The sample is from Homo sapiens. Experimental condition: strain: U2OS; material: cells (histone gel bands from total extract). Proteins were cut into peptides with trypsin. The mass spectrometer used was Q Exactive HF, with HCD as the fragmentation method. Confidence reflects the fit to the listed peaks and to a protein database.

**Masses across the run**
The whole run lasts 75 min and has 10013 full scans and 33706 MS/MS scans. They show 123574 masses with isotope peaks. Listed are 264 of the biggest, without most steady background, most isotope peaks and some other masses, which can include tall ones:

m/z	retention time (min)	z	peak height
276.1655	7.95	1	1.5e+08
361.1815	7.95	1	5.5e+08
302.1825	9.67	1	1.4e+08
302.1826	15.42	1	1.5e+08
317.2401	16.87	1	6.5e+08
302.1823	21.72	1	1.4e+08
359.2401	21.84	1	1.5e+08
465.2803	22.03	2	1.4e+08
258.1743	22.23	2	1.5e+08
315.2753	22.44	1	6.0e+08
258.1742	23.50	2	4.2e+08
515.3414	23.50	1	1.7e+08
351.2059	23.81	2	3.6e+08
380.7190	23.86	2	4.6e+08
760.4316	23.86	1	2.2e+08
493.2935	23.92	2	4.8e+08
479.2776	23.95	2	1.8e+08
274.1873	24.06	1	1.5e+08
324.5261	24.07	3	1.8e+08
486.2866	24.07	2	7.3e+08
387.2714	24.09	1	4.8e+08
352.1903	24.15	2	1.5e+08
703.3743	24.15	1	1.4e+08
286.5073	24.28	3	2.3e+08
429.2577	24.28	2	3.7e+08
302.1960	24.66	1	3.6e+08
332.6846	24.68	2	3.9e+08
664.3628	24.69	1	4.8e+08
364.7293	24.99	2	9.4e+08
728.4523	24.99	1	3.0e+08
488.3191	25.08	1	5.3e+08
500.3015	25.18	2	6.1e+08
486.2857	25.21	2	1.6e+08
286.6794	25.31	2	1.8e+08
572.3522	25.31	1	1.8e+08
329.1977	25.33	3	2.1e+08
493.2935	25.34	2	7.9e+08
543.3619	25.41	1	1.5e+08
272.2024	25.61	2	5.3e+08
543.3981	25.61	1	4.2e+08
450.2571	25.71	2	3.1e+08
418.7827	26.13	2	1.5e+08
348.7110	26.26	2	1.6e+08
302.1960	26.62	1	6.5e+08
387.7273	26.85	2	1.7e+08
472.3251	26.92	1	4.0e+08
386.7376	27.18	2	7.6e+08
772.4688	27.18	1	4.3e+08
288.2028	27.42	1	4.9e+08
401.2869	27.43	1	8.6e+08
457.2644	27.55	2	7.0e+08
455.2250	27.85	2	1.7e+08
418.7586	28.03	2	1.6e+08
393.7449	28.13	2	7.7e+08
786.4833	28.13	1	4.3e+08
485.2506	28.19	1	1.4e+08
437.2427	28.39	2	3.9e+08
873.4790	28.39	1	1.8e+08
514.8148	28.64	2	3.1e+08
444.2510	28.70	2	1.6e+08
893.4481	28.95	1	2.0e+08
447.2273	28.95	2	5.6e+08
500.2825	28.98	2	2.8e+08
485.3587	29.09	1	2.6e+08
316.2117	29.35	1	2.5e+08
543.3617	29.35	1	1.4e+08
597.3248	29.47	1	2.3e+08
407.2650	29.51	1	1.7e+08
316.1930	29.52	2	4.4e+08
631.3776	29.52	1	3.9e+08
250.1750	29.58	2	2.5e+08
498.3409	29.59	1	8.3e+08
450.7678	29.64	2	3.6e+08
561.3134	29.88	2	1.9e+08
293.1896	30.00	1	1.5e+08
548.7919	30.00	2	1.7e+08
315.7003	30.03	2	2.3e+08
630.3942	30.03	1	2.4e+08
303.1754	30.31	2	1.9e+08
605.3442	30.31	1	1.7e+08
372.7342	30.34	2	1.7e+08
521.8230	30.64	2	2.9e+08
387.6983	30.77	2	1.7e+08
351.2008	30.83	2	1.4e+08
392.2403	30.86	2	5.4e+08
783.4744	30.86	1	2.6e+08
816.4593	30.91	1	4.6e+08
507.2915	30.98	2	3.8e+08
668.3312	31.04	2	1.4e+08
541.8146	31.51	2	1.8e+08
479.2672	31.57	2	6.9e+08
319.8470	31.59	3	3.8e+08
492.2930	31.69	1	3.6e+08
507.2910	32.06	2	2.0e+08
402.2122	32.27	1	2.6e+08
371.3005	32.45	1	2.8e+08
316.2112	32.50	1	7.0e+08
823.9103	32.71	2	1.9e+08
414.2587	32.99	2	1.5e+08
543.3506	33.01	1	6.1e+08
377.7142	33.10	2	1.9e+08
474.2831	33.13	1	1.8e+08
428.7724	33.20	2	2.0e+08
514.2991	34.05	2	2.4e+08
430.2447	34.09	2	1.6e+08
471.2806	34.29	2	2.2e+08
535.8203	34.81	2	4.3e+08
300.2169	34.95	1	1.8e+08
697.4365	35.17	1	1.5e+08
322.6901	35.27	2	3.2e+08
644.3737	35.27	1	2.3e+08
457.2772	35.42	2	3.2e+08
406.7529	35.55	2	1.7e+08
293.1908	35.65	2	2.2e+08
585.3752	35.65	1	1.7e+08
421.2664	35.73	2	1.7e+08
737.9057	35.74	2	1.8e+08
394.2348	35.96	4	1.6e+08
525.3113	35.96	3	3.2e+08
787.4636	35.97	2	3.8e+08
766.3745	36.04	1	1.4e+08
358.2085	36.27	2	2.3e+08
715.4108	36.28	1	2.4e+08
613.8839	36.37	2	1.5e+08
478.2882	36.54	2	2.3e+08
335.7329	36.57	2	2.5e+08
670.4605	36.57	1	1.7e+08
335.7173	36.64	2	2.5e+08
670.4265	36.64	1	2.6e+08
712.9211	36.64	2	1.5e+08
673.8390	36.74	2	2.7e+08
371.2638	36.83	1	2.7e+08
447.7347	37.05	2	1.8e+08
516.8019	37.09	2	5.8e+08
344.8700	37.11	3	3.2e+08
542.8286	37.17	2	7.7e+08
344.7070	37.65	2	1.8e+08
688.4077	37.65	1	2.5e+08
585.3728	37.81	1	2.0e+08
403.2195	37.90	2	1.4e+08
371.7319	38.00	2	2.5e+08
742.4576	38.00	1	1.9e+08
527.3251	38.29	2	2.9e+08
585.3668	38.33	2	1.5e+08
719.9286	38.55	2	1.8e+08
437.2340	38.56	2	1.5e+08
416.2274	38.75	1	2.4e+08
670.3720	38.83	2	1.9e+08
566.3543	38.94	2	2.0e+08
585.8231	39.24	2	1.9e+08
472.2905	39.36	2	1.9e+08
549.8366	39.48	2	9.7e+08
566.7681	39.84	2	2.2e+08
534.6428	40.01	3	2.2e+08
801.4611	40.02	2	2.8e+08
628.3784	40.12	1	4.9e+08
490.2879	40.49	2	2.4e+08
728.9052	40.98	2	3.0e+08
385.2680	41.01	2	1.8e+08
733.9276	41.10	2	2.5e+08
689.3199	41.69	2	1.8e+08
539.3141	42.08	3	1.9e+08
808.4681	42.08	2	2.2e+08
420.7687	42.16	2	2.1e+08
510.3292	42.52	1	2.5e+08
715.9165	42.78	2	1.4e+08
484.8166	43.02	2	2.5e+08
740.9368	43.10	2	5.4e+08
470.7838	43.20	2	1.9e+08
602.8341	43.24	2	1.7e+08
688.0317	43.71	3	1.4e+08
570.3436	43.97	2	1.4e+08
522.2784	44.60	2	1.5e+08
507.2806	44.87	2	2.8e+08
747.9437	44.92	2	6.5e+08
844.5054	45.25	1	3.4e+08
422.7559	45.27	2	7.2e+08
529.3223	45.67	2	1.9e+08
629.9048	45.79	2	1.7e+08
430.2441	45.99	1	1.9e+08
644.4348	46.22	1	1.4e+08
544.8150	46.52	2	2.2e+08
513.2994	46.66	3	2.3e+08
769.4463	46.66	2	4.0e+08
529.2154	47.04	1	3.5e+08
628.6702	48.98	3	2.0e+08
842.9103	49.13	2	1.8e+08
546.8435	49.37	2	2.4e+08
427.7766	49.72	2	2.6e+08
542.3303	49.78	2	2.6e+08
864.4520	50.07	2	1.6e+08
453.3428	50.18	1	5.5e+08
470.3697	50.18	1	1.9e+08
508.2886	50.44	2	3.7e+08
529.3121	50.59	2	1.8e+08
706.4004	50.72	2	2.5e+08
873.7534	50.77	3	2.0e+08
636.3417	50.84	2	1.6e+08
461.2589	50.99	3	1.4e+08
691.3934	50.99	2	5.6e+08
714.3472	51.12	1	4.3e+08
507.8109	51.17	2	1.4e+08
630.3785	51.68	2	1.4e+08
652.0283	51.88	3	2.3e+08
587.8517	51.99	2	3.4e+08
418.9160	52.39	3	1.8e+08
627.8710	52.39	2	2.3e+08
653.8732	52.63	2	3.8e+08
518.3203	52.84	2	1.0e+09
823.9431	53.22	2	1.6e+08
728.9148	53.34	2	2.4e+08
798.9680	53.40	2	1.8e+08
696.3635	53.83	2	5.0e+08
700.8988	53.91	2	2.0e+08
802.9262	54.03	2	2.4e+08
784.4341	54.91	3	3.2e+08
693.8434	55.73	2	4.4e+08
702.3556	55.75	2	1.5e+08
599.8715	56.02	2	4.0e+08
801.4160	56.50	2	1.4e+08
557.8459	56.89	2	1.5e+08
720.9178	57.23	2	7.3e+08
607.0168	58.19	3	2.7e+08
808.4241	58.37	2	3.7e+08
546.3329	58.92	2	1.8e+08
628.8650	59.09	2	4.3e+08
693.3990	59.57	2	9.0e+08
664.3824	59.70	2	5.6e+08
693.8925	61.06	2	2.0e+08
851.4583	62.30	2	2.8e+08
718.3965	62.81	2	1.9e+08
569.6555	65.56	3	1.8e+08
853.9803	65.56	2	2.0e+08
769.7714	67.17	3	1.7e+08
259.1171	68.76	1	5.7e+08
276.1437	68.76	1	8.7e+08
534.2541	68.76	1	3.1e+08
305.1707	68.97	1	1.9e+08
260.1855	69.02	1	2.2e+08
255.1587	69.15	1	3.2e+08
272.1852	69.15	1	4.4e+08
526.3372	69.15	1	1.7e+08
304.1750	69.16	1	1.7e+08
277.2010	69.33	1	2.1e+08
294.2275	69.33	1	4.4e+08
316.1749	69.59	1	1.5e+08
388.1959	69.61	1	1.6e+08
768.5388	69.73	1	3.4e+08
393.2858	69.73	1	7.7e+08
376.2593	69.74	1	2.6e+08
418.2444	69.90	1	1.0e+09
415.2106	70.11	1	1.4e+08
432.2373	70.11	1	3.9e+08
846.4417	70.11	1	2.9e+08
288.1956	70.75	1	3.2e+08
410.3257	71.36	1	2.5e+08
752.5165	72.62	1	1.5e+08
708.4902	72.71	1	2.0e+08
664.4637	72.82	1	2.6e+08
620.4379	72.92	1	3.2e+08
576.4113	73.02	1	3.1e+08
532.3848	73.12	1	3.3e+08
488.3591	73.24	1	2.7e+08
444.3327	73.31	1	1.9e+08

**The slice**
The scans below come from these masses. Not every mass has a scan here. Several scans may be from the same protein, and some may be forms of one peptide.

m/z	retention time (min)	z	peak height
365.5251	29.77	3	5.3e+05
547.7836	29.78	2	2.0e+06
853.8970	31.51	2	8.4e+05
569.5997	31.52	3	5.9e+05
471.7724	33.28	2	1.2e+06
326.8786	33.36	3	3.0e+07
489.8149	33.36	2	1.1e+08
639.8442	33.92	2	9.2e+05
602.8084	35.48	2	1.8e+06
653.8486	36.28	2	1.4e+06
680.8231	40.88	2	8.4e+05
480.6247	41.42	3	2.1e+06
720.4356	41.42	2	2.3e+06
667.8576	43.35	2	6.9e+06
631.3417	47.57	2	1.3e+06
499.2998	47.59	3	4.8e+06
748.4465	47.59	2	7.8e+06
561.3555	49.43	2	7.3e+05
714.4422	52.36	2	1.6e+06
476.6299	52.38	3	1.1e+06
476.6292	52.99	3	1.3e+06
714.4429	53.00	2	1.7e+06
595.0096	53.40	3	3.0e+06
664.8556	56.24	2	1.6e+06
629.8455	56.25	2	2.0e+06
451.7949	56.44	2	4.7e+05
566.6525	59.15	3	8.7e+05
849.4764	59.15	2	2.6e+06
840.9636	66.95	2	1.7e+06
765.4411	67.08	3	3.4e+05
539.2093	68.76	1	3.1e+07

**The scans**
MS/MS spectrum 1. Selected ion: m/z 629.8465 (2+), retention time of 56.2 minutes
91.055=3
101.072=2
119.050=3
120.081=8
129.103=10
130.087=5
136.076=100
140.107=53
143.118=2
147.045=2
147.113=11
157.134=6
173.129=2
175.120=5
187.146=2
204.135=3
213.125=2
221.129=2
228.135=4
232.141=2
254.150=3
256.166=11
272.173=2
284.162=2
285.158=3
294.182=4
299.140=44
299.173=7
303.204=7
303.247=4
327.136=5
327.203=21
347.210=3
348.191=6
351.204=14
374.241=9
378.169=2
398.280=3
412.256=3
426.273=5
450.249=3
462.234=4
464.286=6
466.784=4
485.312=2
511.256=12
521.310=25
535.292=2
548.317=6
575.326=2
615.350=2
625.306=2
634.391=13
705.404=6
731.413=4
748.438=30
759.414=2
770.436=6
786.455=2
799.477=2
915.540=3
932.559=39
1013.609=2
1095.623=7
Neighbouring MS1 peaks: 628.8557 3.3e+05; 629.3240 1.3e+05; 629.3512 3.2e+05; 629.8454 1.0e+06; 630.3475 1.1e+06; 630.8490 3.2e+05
Candidate peptides:
#1 YYK(prop)NIGLGFK, probability 90%
Identified fragments:
immonium F 120.081
y1-H2O 129.103
y1-NH3 130.087
immonium Y 136.076
y1 147.113
internal NI 228.135
internal NIG 285.158
y2 294.182
a2 299.140
internal K(prop)N 299.173
b2 327.136
internal YK(prop) 348.191
y3 351.204
internal K(prop)NI 412.256
internal YK(prop)N 462.234
y4 464.286
y8 2+ 466.784
b3 511.256
y5 521.310
y9 2+ 548.317
b4 625.306
y6 634.391
y7-NH3 731.413
y7 748.438
y8-NH3 915.540
y8 932.559
y9 1095.623

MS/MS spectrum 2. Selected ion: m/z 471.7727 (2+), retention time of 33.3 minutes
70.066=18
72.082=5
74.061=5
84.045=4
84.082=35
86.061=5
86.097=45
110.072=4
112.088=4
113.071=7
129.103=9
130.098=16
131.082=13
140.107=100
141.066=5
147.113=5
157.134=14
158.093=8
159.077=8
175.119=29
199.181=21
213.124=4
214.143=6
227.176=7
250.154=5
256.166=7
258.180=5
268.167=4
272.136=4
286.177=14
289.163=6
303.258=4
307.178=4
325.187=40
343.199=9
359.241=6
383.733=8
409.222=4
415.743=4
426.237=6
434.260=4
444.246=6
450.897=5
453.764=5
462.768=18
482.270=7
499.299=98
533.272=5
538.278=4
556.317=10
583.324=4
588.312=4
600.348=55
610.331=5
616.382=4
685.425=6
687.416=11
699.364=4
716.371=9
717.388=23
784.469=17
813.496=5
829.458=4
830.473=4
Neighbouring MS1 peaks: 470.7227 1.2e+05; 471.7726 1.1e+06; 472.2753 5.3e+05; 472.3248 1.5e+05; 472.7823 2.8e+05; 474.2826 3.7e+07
Candidate peptides:
#1 GTK(prop)TPINR, probability 90%
Identified fragments:
immonium P 70.066
immonium T 74.061
immonium L/I 86.097
immonium R-NH3 112.088
a2 131.082
b2-H2O 141.066
y1-NH3 158.093
b2 159.077
y1 175.119
y4 2+ 250.154
internal TK(prop)-CO 258.180
internal TK(prop)-H2O 268.167
y2-NH3 272.136
internal TK(prop) 286.177
y2 289.163
b3-H2O 325.187
b3 343.199
y6-H2O 2+ 383.733
b4-H2O 426.237
y7-H2O 2+ 434.260
b4 444.246
precursor-H2O 2+ 462.768
y4-NH3 482.270
y4 499.299
y5-NH3 583.324
y5 600.348
y6 784.469

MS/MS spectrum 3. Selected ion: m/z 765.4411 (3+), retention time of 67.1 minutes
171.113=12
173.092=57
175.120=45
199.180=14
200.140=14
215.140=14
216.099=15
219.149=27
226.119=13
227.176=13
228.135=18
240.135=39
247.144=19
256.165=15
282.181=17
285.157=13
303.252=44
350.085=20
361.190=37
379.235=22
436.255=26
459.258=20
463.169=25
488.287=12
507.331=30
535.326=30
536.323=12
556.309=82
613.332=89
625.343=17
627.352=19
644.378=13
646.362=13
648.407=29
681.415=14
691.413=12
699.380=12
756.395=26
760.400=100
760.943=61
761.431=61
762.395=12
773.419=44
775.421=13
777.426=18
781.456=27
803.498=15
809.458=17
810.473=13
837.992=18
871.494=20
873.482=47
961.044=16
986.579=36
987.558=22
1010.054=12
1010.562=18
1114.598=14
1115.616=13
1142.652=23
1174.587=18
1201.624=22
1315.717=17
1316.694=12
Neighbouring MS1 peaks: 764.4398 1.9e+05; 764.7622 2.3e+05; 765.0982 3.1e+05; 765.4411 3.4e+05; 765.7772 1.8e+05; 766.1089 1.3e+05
Candidate peptides:
#1 FVNLGIEPPK(prop)GVLLFGPPGTGK isolated at M+1, probability 90%
Identified fragments:
internal LG 171.113
y4-NH3 2+ 173.092
internal LL-CO 199.180
internal NL-CO 200.140
internal GTG 216.099
a2 219.149
internal LL 227.176
internal NL 228.135
b2 247.144
internal PK(prop) 282.181
internal NLG 285.157
b3 361.190
internal PPK(prop) 379.235
internal PPK(prop)G 436.255
y5 459.258
internal PPK(prop)GV 535.326
y6 556.309
y7 613.332
b6-NH3 627.352
b6 644.378
internal PPK(prop)GVL 648.407
b7-NH3 756.395
y8 760.400
y15 2+ 760.943
b7 773.419
y9 873.482
y10 986.579
y12 1142.652

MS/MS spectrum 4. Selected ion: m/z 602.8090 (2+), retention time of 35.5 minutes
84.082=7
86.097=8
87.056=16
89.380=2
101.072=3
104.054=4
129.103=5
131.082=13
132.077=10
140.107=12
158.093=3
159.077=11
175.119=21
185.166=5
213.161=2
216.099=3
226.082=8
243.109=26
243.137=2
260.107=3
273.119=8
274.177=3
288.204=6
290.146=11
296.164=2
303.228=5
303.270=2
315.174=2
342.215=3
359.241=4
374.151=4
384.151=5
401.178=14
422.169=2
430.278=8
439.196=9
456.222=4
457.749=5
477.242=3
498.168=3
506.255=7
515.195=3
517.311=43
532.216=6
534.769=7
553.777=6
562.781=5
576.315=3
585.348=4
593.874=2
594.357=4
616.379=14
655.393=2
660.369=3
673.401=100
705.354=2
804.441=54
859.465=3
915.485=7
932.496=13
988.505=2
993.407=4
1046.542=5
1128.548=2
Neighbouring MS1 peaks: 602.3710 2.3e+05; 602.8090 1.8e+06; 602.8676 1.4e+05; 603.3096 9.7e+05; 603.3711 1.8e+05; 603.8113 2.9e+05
Candidate peptides:
#1 SANQMGVSAK(prop)R, probability 90%
Identified fragments:
immonium N 87.056
immonium Q 101.072
immonium M 104.054
a2 131.082
y1-NH3 158.093
b2 159.077
y1 175.119
internal NQ 243.109
internal QM 260.107
b3 273.119
y2-NH3 342.215
y2 359.241
internal NQM 374.151
b4-NH3 384.151
b4 401.178
y3 430.278
y8-H2O 2+ 457.749
b5-NH3 515.195
y4 517.311
b5 532.216
y5 616.379
y6-H2O 655.393
y6 673.401
y7 804.441
y8 932.496
y9 1046.542

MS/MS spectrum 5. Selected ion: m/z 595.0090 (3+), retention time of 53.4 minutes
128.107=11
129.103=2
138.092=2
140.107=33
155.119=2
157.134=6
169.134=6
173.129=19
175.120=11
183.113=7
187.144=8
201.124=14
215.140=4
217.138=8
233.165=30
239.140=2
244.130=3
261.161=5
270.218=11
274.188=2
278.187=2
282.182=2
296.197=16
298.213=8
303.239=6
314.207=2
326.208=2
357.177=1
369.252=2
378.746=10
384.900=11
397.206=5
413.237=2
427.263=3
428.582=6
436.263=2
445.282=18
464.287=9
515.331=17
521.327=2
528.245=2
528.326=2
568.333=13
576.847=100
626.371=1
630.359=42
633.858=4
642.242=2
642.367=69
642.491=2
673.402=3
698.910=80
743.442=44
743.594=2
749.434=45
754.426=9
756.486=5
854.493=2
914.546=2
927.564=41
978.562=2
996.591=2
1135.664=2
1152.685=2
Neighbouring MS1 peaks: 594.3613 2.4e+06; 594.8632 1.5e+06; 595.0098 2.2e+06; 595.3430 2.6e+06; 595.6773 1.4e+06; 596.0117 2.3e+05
Candidate peptides: not identified

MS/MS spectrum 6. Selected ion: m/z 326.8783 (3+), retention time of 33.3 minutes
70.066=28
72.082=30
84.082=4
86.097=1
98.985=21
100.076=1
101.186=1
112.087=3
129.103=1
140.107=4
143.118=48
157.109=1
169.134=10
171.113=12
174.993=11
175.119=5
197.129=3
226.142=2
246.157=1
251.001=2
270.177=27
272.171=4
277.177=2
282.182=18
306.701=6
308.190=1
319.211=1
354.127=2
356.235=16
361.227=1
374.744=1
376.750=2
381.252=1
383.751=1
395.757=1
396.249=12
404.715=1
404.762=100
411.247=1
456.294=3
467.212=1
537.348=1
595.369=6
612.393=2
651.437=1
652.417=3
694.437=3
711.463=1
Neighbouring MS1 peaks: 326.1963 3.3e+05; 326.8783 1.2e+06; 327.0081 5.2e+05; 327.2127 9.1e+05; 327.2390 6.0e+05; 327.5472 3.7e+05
Candidate peptides:
#1 AVPVK(prop)RPR, probability 90%
Identified fragments:
immonium P 70.066
immonium V 72.082
immonium R-NH3 112.087
a2 143.118
y1-H2O 157.109
internal VP-CO 169.134
b2 171.113
y1 175.119
internal VP 197.129
y6 3+ 270.177
y2 272.171
y4 2+ 306.701
y5 2+ 356.235
internal PVK(prop) 381.252
y6-NH3 2+ 396.249
y6 2+ 404.762
y3-NH3 411.247
internal PVK(prop)R 537.348
y4-NH3 595.369
y4 612.393
y5-NH3 694.437
y5 711.463

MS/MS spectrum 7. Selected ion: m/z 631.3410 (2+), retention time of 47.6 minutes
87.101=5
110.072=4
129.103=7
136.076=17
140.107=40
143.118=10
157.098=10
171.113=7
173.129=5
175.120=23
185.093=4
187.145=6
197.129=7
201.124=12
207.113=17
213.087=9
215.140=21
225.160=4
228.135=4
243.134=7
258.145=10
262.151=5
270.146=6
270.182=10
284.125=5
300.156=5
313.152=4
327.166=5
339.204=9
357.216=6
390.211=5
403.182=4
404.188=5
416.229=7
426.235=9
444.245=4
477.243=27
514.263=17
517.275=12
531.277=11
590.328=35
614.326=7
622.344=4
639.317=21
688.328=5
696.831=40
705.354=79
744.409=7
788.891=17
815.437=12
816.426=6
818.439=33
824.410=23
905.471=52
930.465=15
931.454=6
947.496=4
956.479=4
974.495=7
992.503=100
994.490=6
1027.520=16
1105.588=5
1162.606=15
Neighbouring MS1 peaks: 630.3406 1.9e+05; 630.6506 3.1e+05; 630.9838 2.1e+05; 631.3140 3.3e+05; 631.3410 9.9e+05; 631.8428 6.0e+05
Candidate peptides:
#1 VGISSIDISQSR, probability 99%
Identified fragments:
a2 129.103
internal GI-CO 143.118
b2 157.098
internal GI 171.113
internal IS-CO 173.129
y1 175.120
internal IS 201.124
internal GIS 258.145
y2 262.151
b3 270.182
b4-H2O 339.204
b4 357.216
y3 390.211
internal SSID 403.182
b5-H2O 426.235
b5 444.245
y4 477.243
y5 590.328
precursor-H2O 2+ 622.344
y6-NH3 688.328
y6 705.354
y7 818.439
y8 905.471
y9-H2O 974.495
y9 992.503
y10 1105.588
y11 1162.606

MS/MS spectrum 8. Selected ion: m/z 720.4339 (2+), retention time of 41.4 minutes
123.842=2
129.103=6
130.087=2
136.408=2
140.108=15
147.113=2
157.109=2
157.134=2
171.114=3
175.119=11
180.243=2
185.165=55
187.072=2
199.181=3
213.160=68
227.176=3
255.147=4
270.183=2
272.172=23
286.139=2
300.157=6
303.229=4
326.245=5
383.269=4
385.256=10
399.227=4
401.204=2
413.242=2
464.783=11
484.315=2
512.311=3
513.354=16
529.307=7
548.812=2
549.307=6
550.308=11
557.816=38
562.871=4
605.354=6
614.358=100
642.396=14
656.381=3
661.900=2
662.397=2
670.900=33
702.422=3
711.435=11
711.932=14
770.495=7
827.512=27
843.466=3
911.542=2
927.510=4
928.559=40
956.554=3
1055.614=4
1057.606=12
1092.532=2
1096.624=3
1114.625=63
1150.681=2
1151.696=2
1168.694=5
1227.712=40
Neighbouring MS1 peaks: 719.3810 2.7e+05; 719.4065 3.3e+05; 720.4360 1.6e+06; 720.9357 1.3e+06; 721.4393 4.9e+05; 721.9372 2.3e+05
Candidate peptides:
#1 VLLGETGKEKLPR, probability 99%
Identified fragments:
y1-H2O 157.109
internal LG 171.114
y1 175.119
a2 185.165
internal GE 187.072
internal LL-CO 199.181
b2 213.160
internal LL 227.176
y2-NH3 255.147
y2 272.172
internal LGE 300.157
b3 326.245
b4 383.269
y3 385.256
internal LGET 401.204
internal LLGE 413.242
y8 2+ 464.783
a5 484.315
b5 512.311
y4 513.354
y9 2+ 529.307
y10-H2O 2+ 548.812
y10-NH3 2+ 549.307
y10 2+ 557.816
y11-H2O 2+ 605.354
y11 2+ 614.358
y5 642.396
y12-H2O 2+ 661.900
y12-H2O 2+ isotope 662.397
y12 2+ 670.900
precursor-H2O 2+ 711.435
precursor-H2O 2+ isotope 711.932
y6 770.495
y7 827.512
y8-NH3 911.542
b9 927.510
y8 928.559
b10 1055.614
y9 1057.606
y10-H2O 1096.624
y10 1114.625
b11-H2O 1150.681
b11 1168.694
y11 1227.712

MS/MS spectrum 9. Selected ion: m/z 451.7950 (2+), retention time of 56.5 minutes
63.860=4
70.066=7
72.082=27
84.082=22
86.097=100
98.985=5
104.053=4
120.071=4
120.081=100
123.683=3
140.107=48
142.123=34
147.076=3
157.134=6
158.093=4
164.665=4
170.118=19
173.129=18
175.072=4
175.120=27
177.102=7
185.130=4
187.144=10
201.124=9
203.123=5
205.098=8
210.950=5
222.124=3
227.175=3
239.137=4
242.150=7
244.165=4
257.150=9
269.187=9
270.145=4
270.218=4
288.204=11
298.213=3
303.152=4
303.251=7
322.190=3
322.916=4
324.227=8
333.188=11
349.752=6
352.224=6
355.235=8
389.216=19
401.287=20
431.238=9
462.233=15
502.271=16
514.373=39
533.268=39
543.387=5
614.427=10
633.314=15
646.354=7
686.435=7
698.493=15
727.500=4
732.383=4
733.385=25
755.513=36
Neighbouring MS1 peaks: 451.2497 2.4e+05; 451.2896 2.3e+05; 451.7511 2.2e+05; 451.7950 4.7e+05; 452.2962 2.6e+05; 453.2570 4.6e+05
Candidate peptides:
#1 FGK(prop)LLLR, probability 90%
Identified fragments:
immonium L/I 86.097
immonium F 120.081
y1-NH3 158.093
y1 175.120
a2 177.102
b2 205.098
internal LL 227.175
internal GK(prop) 242.150
internal K(prop)L-CO 270.218
y2 288.204
internal K(prop)L 298.213
y5 2+ 349.752
internal GK(prop)L 355.235
b3 389.216
y3 401.287
y4 514.373
y5 698.493
y6 755.513

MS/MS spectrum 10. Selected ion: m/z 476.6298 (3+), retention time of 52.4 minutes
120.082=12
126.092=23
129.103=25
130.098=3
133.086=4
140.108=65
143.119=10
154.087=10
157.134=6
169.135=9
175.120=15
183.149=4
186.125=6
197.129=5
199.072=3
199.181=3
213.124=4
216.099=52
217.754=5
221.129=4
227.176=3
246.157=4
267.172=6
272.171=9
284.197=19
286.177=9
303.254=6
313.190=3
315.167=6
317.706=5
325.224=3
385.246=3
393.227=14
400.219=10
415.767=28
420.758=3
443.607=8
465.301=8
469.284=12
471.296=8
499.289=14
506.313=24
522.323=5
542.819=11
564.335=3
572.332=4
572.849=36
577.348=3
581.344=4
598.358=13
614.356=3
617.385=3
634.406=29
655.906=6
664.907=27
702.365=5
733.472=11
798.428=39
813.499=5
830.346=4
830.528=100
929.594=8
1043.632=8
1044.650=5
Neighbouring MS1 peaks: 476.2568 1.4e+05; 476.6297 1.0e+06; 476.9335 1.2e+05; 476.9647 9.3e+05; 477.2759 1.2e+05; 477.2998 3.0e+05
Candidate peptides:
#1 VK(prop)TNVPVKLFAR, probability 90%
Identified fragments:
immonium F 120.082
internal VP-CO 169.135
y1 175.120
internal VP 197.129
internal TN 216.099
y2 246.157
b2-NH3 267.172
b2 284.197
internal K(prop)T 286.177
internal TNV 315.167
y5 2+ 317.706
internal PVK 325.224
b3 385.246
y3 393.227
internal K(prop)TN 400.219
y7 2+ 415.767
y11 3+ 443.607
y8 2+ 465.301
a4 471.296
b4 499.289
y4 506.313
y9 2+ 522.323
y10-NH3 2+ 564.335
y10 2+ 572.849
b5 598.358
y5-NH3 617.385
y5 634.406
y11-H2O 2+ 655.906
y11 2+ 664.907
y6 733.472
y7-NH3 813.499
y7 830.528
y8 929.594
y9 1043.632

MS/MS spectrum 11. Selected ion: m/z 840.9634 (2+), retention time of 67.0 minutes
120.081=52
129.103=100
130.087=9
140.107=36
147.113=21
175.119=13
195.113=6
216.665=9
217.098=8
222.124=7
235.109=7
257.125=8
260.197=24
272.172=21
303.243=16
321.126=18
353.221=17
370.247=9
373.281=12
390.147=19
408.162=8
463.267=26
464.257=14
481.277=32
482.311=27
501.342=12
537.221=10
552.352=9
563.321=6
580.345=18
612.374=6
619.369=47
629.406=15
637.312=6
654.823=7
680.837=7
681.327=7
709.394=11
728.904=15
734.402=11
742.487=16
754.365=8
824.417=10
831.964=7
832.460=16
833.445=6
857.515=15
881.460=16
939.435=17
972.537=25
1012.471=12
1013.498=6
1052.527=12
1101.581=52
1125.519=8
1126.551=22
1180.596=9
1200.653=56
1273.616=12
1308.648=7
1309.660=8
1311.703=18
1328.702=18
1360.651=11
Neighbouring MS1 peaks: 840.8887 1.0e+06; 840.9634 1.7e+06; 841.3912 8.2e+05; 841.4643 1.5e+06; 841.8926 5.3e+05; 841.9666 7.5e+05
Candidate peptides:
#1 (pyro)-QIKQVEDDIQQLLK, probability 99%
Identified fragments:
y1-H2O 129.103
y1-NH3 130.087
y1 147.113
internal QQ 257.125
y2 260.197
b3 353.221
internal IKQ 370.247
y3 373.281
b4-H2O 463.267
b4-NH3 464.257
b4 481.277
y4 501.342
a5 552.352
b5-NH3 563.321
b5 580.345
y5-NH3 612.374
y5 629.406
b11 2+ 654.823
b6 709.394
y12 2+ 728.904
y6 742.487
b7 824.417
precursor-H2O 2+ 831.964
precursor-NH3 2+ 832.460
y7 857.515
b8 939.435
y8 972.537
b9 1052.527
y9 1101.581
b10 1180.596
y10 1200.653
b11 1308.648
b11 isotope 1309.660
y11-NH3 1311.703
y11 1328.702

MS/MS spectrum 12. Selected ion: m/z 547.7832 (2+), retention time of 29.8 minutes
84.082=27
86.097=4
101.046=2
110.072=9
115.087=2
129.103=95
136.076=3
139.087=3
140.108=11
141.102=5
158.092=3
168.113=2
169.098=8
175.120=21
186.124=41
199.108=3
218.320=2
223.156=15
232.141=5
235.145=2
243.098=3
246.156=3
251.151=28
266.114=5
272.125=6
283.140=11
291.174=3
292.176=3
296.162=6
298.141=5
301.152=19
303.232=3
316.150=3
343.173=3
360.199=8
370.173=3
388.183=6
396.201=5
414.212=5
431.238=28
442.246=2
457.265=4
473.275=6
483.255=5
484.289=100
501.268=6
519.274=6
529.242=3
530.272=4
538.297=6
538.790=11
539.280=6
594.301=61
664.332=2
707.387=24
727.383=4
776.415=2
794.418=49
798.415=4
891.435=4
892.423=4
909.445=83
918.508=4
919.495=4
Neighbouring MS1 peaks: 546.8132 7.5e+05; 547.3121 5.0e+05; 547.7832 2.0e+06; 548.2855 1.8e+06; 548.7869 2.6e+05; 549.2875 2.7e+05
Candidate peptides:
#1 GKDSLYAQGR, probability 99%
Identified fragments:
immonium K-NH3 84.082
immonium L/I 86.097
immonium Y 136.076
y1-NH3 158.092
b2-H2O 168.113
b2-NH3 169.098
y1 175.120
b2 186.124
y2 232.141
b3-H2O 283.140
internal DSL-H2O 298.141
b3 301.152
internal DSL 316.150
y3-NH3 343.173
y3 360.199
b4-H2O 370.173
b4 388.183
y4-NH3 414.212
y4 431.238
a5 473.275
b5-H2O 483.255
b5 501.268
y9 2+ 519.274
y5 594.301
b6 664.332
y6 707.387
y7-H2O 776.415
y7 794.418
y8-H2O 891.435
y8-NH3 892.423
y8 909.445

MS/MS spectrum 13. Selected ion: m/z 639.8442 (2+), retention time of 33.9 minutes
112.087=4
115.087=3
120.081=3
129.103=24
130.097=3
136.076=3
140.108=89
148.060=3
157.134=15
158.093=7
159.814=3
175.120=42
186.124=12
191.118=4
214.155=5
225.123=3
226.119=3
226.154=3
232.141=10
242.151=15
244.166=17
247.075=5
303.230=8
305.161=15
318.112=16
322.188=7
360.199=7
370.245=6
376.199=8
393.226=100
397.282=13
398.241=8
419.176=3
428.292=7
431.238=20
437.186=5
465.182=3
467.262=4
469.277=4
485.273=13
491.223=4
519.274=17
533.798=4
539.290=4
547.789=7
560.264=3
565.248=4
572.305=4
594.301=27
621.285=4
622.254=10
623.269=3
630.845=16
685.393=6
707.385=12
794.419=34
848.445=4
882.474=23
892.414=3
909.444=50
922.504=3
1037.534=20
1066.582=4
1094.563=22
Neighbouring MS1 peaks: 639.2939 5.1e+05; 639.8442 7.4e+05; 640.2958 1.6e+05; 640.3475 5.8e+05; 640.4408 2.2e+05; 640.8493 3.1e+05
Candidate peptides:
#1 K(prop)GKDSLYAQGR, probability 50%
#2 (prop)-KGKDSLYAQGR, probability 40%
The fragments leave the site open.
Identified fragments, taking the likeliest candidate:
immonium R-NH3 112.087
immonium Y 136.076
a1 157.134
y1-NH3 158.093
y1 175.120
internal GK 186.124
a2 214.155
b2-NH3 225.123
y2 232.141
b2 242.151
y3 360.199
b3 370.245
y4 431.238
b4-H2O 467.262
b4 485.273
y9 2+ 519.274
y10 2+ 547.789
b5 572.305
y5 594.301
precursor-H2O 2+ 630.845
b6 685.393
y6 707.385
y7 794.419
y8-NH3 892.414
y8 909.444
y9 1037.534
y10 1094.563

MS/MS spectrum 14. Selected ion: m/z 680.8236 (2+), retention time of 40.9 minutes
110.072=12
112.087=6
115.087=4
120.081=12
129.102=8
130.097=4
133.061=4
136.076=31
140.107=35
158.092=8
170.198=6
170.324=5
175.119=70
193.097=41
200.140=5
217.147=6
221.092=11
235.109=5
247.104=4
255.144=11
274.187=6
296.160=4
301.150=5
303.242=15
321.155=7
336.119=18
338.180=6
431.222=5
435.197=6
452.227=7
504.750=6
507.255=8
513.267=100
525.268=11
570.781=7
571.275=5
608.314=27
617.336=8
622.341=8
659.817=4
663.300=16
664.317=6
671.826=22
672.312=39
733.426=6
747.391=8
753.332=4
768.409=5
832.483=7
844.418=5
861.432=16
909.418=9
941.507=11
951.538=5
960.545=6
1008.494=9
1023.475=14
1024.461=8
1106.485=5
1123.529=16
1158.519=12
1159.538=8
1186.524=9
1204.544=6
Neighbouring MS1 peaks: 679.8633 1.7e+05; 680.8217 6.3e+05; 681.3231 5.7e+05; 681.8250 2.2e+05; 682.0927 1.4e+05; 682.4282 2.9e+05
Candidate peptides:
#1 GYDFNRGVNYR, probability 99%
Identified fragments:
immonium R-NH3 112.087
immonium F 120.081
immonium Y 136.076
y1-NH3 158.092
y1 175.119
a2 193.097
b2 221.092
y2-NH3 321.155
b3 336.119
y2 338.180
y7-NH3 2+ 431.222
y3-NH3 435.197
y3 452.227
y8-NH3 2+ 504.750
y8 2+ 513.267
y9 2+ 570.781
y5 608.314
precursor-H2O 2+ 671.826
precursor-NH3 2+ 672.312
y6-NH3 747.391
b6 753.332
y7-NH3 861.432
b8 909.418
y8-NH3 1008.494
b9 1023.475
y9-NH3 1123.529
b10 1186.524

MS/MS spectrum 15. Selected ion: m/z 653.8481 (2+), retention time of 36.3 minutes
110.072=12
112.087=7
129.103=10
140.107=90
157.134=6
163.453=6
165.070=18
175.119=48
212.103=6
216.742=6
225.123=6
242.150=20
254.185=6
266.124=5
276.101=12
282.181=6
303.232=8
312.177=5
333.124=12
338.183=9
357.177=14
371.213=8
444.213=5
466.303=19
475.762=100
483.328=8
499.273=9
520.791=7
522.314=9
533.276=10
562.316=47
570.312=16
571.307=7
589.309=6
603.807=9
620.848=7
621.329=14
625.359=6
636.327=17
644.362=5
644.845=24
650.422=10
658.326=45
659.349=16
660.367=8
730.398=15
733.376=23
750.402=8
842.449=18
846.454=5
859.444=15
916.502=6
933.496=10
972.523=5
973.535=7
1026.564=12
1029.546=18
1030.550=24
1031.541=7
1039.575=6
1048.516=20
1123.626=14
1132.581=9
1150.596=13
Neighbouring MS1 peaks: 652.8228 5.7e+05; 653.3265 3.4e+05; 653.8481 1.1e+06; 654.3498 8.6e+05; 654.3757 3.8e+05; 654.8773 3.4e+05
Candidate peptides:
#1 GK(prop)DSLYAQGRR, probability 90%
Identified fragments:
immonium R-NH3 112.087
y1 175.119
b2-NH3 225.123
b2 242.150
b3 357.177
y3-NH3 371.213
b4 444.213
y8 2+ 475.762
y4-NH3 499.273
y9 2+ 533.276
y5-NH3 570.312
precursor-H2O 2+ 644.845
y6-NH3 733.376
y6 750.402
y7-NH3 846.454
y8-NH3 933.496
y9-NH3 1048.516
b10 1132.581

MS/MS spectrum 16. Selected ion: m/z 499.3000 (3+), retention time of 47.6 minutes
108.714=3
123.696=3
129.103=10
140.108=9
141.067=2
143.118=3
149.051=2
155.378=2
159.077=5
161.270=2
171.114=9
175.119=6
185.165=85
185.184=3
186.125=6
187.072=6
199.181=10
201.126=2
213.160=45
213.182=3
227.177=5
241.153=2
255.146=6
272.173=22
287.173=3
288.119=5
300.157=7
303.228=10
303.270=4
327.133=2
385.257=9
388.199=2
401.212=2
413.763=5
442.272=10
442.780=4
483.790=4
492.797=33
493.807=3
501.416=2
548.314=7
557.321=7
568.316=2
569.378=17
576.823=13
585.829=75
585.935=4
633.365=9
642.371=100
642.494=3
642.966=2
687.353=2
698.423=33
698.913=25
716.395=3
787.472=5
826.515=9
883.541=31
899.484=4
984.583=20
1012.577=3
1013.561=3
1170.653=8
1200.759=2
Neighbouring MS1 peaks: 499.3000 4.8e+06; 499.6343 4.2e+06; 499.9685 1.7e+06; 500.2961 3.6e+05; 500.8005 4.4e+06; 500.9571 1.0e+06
Compared with scan 8, this peptide measures about 56.02 Da heavier. Shared peaks include scan 8's b2, y1, y2 and y3. Shifted by that mass: that scan's y4 to 569.378, y5 to 698.423, y6 to 826.515, y7 to 883.541, y8 to 984.583.
Candidate peptides:
#1 VLLGETGKEK(prop)LPR, probability 90%
Identified fragments:
internal TG-H2O 141.067
internal LG-CO 143.118
internal TG 159.077
internal LG 171.114
y1 175.119
a2 185.165
internal GK 186.125
internal GE 187.072
internal LL-CO 199.181
b2 213.160
internal LL 227.177
y2-NH3 255.146
y2 272.173
internal TGK 287.173
internal GET 288.119
internal LGE 300.157
y3 385.257
y6 2+ 413.763
y7 2+ 442.272
y8-H2O 2+ 483.790
y8 2+ 492.797
y9-H2O 2+ 548.314
y9 2+ 557.321
y4 569.378
y10-H2O 2+ 576.823
y10 2+ 585.829
y11-H2O 2+ 633.365
y11 2+ 642.371
y5 698.423
y12 2+ 698.913
y6 826.515
y7 883.541
y8 984.583
y10 1170.653

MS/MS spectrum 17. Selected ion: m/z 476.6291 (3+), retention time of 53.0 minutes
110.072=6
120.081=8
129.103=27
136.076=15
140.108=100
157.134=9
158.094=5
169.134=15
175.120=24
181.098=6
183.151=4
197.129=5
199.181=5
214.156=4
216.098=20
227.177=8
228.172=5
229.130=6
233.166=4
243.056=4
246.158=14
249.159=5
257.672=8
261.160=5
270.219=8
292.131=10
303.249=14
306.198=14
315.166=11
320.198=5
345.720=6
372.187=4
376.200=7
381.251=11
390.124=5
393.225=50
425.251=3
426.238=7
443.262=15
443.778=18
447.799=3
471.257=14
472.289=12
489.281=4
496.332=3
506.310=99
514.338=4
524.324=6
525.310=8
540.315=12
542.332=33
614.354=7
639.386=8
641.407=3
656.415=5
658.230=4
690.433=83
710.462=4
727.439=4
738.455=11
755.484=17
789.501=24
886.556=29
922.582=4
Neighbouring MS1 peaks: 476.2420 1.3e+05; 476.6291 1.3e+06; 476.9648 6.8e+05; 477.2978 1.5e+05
Same precursor as scan 10. A modification may sit on another residue here, which would move the fragments between the two sites. The peaks in common include that scan's y1, y2, y3 and y4.
Candidate peptides:
#1 VKTNVPVK(prop)LFAR, probability 85%
Identified fragments:
immonium F 120.081
y1-NH3 158.094
internal VP-CO 169.134
y1 175.120
internal VP 197.129
internal TN 216.098
b2 228.172
y2-NH3 229.130
internal LF-CO 233.166
y2 246.158
internal LF 261.160
internal TNV 315.166
b6 2+ 320.198
y5 2+ 345.720
y3-NH3 376.200
internal PVK(prop) 381.251
y3 393.225
b4-H2O 425.251
b4-NH3 426.238
b4 443.262
y7 2+ 443.778
y4-NH3 489.281
y4 506.310
a5 514.338
b5-H2O 524.324
b5-NH3 525.310
b5 542.332
b6 639.386
internal PVK(prop)LF 641.407
y5 690.433
a7 710.462
b7 738.455
y6 789.501
y7 886.556
b8 922.582

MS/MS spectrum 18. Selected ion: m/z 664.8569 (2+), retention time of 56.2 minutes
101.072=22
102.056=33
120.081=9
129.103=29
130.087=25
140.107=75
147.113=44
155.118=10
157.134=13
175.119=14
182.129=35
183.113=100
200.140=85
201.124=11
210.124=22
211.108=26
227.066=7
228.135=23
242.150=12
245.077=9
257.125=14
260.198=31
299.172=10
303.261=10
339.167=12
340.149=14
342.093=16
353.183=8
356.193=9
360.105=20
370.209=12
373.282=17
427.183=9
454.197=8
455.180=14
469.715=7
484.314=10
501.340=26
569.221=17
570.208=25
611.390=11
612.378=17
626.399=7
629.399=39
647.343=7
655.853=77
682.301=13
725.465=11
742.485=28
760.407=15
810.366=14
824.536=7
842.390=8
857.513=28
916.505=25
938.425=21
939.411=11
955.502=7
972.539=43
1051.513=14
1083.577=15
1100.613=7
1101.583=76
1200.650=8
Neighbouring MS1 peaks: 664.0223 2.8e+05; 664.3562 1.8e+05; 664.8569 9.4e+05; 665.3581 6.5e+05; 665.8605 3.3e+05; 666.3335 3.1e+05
Relative to scan 11, this peptide measures about 352.21 Da lighter. Shared peaks include that scan's y3, y4, y5, y6, y7, y8, y9 and y10. Moved by the same mass: that scan's b5 to 228.135 (b2 here).
Candidate peptides:
#1 QVEDDIQQLLK, probability 99%
Identified fragments:
a1 101.072
immonium E 102.056
y1-H2O 129.103
y1-NH3 130.087
y1 147.113
a2 200.140
b2-H2O 210.124
b2-NH3 211.108
internal ED-H2O 227.066
b2 228.135
internal IQ 242.150
internal ED 245.077
internal QQ 257.125
y2 260.198
b3-H2O 339.167
b3-NH3 340.149
internal EDD-H2O 342.093
internal EDD 360.105
internal IQQ 370.209
y3 373.282
b4-H2O 454.197
b4-NH3 455.180
y4-NH3 484.314
y4 501.340
b5-H2O 569.221
b5-NH3 570.208
y5-NH3 612.378
y5 629.399
precursor-H2O 2+ 655.853
b6-H2O 682.301
y6 742.485
b7-H2O 810.366
y7 857.513
b8-H2O 938.425
b8-NH3 939.411
y8 972.539
b9-H2O 1051.513
y9-H2O 1083.577
y9 1101.583
y10 1200.650

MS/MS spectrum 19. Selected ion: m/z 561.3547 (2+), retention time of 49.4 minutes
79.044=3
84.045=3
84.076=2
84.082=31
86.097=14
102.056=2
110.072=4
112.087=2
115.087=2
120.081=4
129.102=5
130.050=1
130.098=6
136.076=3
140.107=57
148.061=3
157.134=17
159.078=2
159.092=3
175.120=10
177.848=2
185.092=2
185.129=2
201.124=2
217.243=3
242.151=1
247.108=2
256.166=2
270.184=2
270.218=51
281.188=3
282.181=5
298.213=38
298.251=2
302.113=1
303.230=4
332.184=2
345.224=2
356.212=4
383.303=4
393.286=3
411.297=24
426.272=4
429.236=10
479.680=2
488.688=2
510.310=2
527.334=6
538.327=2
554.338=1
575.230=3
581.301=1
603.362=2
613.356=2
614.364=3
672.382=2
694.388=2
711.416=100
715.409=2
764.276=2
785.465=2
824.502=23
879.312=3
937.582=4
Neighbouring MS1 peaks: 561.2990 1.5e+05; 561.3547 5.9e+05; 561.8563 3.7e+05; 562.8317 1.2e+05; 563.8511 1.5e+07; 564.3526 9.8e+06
Candidate peptides:
#1 K(prop)LIPSPK(prop)AR, probability 90%
Identified fragments:
immonium L/I 86.097
immonium R-NH3 112.087
a1 157.134
y1 175.120
internal PS 185.092
internal K(prop)A 256.166
a2 270.218
b2-NH3 281.188
internal PK(prop) 282.181
b2 298.213
y6 2+ 356.212
a3 383.303
b3-H2O 393.286
b3 411.297
y4-NH3 510.310
y4 527.334
y5 614.364
y6-NH3 694.388
y6 711.416
y7 824.502
y8 937.582

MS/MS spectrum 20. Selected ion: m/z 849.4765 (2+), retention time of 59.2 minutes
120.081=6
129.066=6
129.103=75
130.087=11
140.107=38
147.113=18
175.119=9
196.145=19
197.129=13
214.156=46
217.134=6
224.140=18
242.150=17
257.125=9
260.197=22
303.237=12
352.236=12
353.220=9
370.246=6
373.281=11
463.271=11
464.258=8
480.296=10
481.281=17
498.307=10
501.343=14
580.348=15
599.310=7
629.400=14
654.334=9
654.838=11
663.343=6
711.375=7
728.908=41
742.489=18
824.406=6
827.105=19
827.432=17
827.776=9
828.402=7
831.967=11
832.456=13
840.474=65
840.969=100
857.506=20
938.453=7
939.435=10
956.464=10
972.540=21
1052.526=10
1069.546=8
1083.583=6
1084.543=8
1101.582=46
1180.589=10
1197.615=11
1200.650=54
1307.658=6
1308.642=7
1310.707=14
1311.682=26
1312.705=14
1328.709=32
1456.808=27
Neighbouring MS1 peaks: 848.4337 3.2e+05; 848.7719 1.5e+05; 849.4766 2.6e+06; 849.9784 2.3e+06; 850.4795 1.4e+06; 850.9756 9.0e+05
Compared with scan 11, this peptide measures about 17.03 Da heavier. Shared peaks include that scan's y5, y6, y7, y8, y9, y10, y11 and y12 2+. Shifted by that mass: that scan's b3 to 370.246, b4 to 498.307, b8 to 956.464, b9 to 1069.546, b10 to 1197.615.
Candidate peptides:
#1 QIKQVEDDIQQLLK, probability 99%
Identified fragments:
y1-H2O 129.103
y1-NH3 130.087
y1 147.113
a2 214.156
b2-H2O 224.140
b2 242.150
internal QQ 257.125
y2 260.197
b3-H2O 352.236
b3-NH3 353.220
b3 370.246
y3 373.281
b4-H2O 480.296
b4-NH3 481.281
b4 498.307
y4 501.343
b5-NH3 580.348
b10 2+ 599.310
y5 629.400
b11-H2O 2+ 654.334
b11-H2O 2+ isotope 654.838
b11 2+ 663.343
b12-NH3 2+ 711.375
y12 2+ 728.908
y6 742.489
b7-NH3 824.406
precursor-H2O 2+ 840.474
precursor-NH3 2+ 840.969
y7 857.506
b8-H2O 938.453
b8-NH3 939.435
b8 956.464
y8 972.540
b9-NH3 1052.526
b9 1069.546
y9-H2O 1083.583
y9-NH3 1084.543
y9 1101.582
b10-NH3 1180.589
b10 1197.615
y10 1200.650
b11-H2O 1307.658
b11-NH3 1308.642
y11-H2O 1310.707
y11-NH3 1311.682
y11 1328.709
y12 1456.808

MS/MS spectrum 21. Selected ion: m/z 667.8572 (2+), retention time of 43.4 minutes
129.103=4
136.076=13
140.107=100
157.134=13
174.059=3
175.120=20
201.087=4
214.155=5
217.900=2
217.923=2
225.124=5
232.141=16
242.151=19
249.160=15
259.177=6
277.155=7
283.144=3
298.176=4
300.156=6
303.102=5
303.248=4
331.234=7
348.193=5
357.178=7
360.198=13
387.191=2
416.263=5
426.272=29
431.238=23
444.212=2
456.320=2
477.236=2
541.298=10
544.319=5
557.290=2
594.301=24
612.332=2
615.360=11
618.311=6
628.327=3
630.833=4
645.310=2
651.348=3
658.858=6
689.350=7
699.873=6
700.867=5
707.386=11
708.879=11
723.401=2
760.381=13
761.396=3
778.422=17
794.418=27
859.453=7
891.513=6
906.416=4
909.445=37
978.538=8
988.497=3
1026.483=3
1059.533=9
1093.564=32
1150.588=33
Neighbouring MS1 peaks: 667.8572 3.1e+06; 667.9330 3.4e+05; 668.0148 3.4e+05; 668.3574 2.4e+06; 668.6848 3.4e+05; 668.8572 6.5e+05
Relative to scan 12, the neutral mass is about 240.15 Da heavier. Recurring here: scan 12's y1, y2, y3, y4, y5, y6, y7 and y8. Moved by the same mass: scan 12's b2 to 426.272 (b3 here), b3 to 541.298 (b4 here), b4 to 628.327 (b5 here).
Candidate peptides:
#1 K(prop)GK(prop)DSLYAQGR, probability 75%
#2 (prop)-KGK(prop)DSLYAQGR, probability 15%
The fragments leave the site open.
Identified fragments, taking the likeliest candidate:
immonium Y 136.076
a1 157.134
y1 175.120
a2 214.155
b2-NH3 225.124
y2 232.141
b2 242.151
internal LY-CO 249.160
internal LY 277.155
internal K(prop)D 300.156
internal LYA 348.193
internal GK(prop)D 357.178
y3 360.198
internal K(prop)DS 387.191
b3 426.272
y4 431.238
internal GK(prop)DS 444.212
b4 541.298
y5 594.301
b5 628.327
precursor-H2O 2+ 658.858
y6 707.386
b6-H2O 723.401
y7 794.418
y8 909.445
y9 1093.564
y10 1150.588

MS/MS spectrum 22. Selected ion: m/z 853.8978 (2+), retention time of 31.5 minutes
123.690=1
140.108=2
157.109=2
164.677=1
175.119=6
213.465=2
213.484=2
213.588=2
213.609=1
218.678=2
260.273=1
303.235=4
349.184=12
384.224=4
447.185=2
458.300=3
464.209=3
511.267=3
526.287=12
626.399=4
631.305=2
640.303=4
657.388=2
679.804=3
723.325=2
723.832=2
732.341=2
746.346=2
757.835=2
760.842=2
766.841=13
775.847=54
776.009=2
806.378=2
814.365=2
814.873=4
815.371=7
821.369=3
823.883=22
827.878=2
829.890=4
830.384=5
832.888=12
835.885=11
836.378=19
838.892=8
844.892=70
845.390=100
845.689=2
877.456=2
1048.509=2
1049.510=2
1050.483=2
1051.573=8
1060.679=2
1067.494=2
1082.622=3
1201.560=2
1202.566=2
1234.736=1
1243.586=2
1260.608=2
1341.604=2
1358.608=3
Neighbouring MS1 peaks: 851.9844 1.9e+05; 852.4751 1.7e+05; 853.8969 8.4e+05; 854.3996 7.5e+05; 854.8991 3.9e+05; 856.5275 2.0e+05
Candidate peptides:
#1 RGPAEESSSWRDSSR, probability 99%
Identified fragments:
y1-H2O 157.109
y1 175.119
y3 349.184
y4-NH3 447.185
y4 464.209
b5 511.267
b6 640.303
b12 2+ 679.804
b13 2+ 723.325
b13 2+ isotope 723.832
b14-H2O 2+ 757.835
b14 2+ 766.841
y14 2+ 775.847
y6 806.378
b8 814.365
precursor-H2O 2+ 844.892
precursor-NH3 2+ 845.390
y9 1067.494
b11 1243.586
b12-NH3 1341.604
b12 1358.608

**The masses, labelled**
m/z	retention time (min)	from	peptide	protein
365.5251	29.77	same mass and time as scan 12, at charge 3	GKDSLYAQGR	RPL36AL
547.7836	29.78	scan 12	GKDSLYAQGR	RPL36AL
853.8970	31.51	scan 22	RGPAEESSSWRDSSR	EIF3A
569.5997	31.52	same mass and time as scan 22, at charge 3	RGPAEESSSWRDSSR	EIF3A
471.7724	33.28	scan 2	GTK(prop)TPINR	MTA2
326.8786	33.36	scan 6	AVPVK(prop)RPR	RALY
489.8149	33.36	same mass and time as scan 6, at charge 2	AVPVK(prop)RPR	RALY
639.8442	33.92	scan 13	K(prop)GKDSLYAQGR (site uncertain)	RPL36AL
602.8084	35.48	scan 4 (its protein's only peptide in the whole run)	SANQMGVSAK(prop)R	MED27 (rests on one peptide)
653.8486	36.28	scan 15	GK(prop)DSLYAQGRR	RPL36AL
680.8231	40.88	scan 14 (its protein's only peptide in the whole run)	GYDFNRGVNYR	DHPS (rests on one peptide)
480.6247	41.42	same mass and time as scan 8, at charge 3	VLLGETGKEKLPR	RPS11
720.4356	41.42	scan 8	VLLGETGKEKLPR	RPS11
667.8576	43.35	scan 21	K(prop)GK(prop)DSLYAQGR (site uncertain)	RPL36AL
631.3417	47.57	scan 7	VGISSIDISQSR	PRR11
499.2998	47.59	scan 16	VLLGETGKEK(prop)LPR	RPS11
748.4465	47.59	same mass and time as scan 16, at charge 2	VLLGETGKEK(prop)LPR	RPS11
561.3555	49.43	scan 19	K(prop)LIPSPK(prop)AR	PRR11
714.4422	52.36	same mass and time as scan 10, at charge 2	VK(prop)TNVPVKLFAR	RALY
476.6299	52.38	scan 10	VK(prop)TNVPVKLFAR	RALY
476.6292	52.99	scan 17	VKTNVPVK(prop)LFAR	RALY
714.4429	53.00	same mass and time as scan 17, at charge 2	VKTNVPVK(prop)LFAR	RALY
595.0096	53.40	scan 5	no label	-
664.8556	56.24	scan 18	QVEDDIQQLLK	PSMC2
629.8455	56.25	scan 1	YYK(prop)NIGLGFK	RPS11
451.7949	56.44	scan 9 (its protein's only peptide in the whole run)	FGK(prop)LLLR	NR2F2 (or a close relative) (rests on one peptide)
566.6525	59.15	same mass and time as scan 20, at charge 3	QIKQVEDDIQQLLK	PSMC2
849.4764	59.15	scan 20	QIKQVEDDIQQLLK	PSMC2
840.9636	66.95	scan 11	(pyro)-QIKQVEDDIQQLLK	PSMC2
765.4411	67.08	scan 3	FVNLGIEPPK(prop)GVLLFGPPGTGK isolated at M+1	PSMC2
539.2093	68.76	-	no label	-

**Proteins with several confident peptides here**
- Scans 1, 8 and 16: 2 peptides of Small ribosomal subunit protein uS17 (RPS11, P62280). These scans cover residues 23-45 of its 158 residues.
- Scans 3, 11, 18 and 20: 3 peptides of 26S proteasome regulatory subunit 7 (PSMC2, P35998). These scans cover residues 44-57 and 201-222 of its 433 residues.
- Scans 6, 10 and 17: 2 peptides of RNA-binding protein Raly (RALY, Q9UKM9). These scans cover residues 142-149 and 158-169 of its 306 residues.
- Scans 7 and 19: 2 peptides of Proline-rich protein 11 (PRR11, Q96HE9). These scans cover residues 44-55 and 248-256 of its 360 residues.
- Scans 12, 13, 15 and 21: 3 peptides of Ribosomal protein eL42-like (RPL36AL, Q969Q0). These scans cover residues 28-39 of its 106 residues.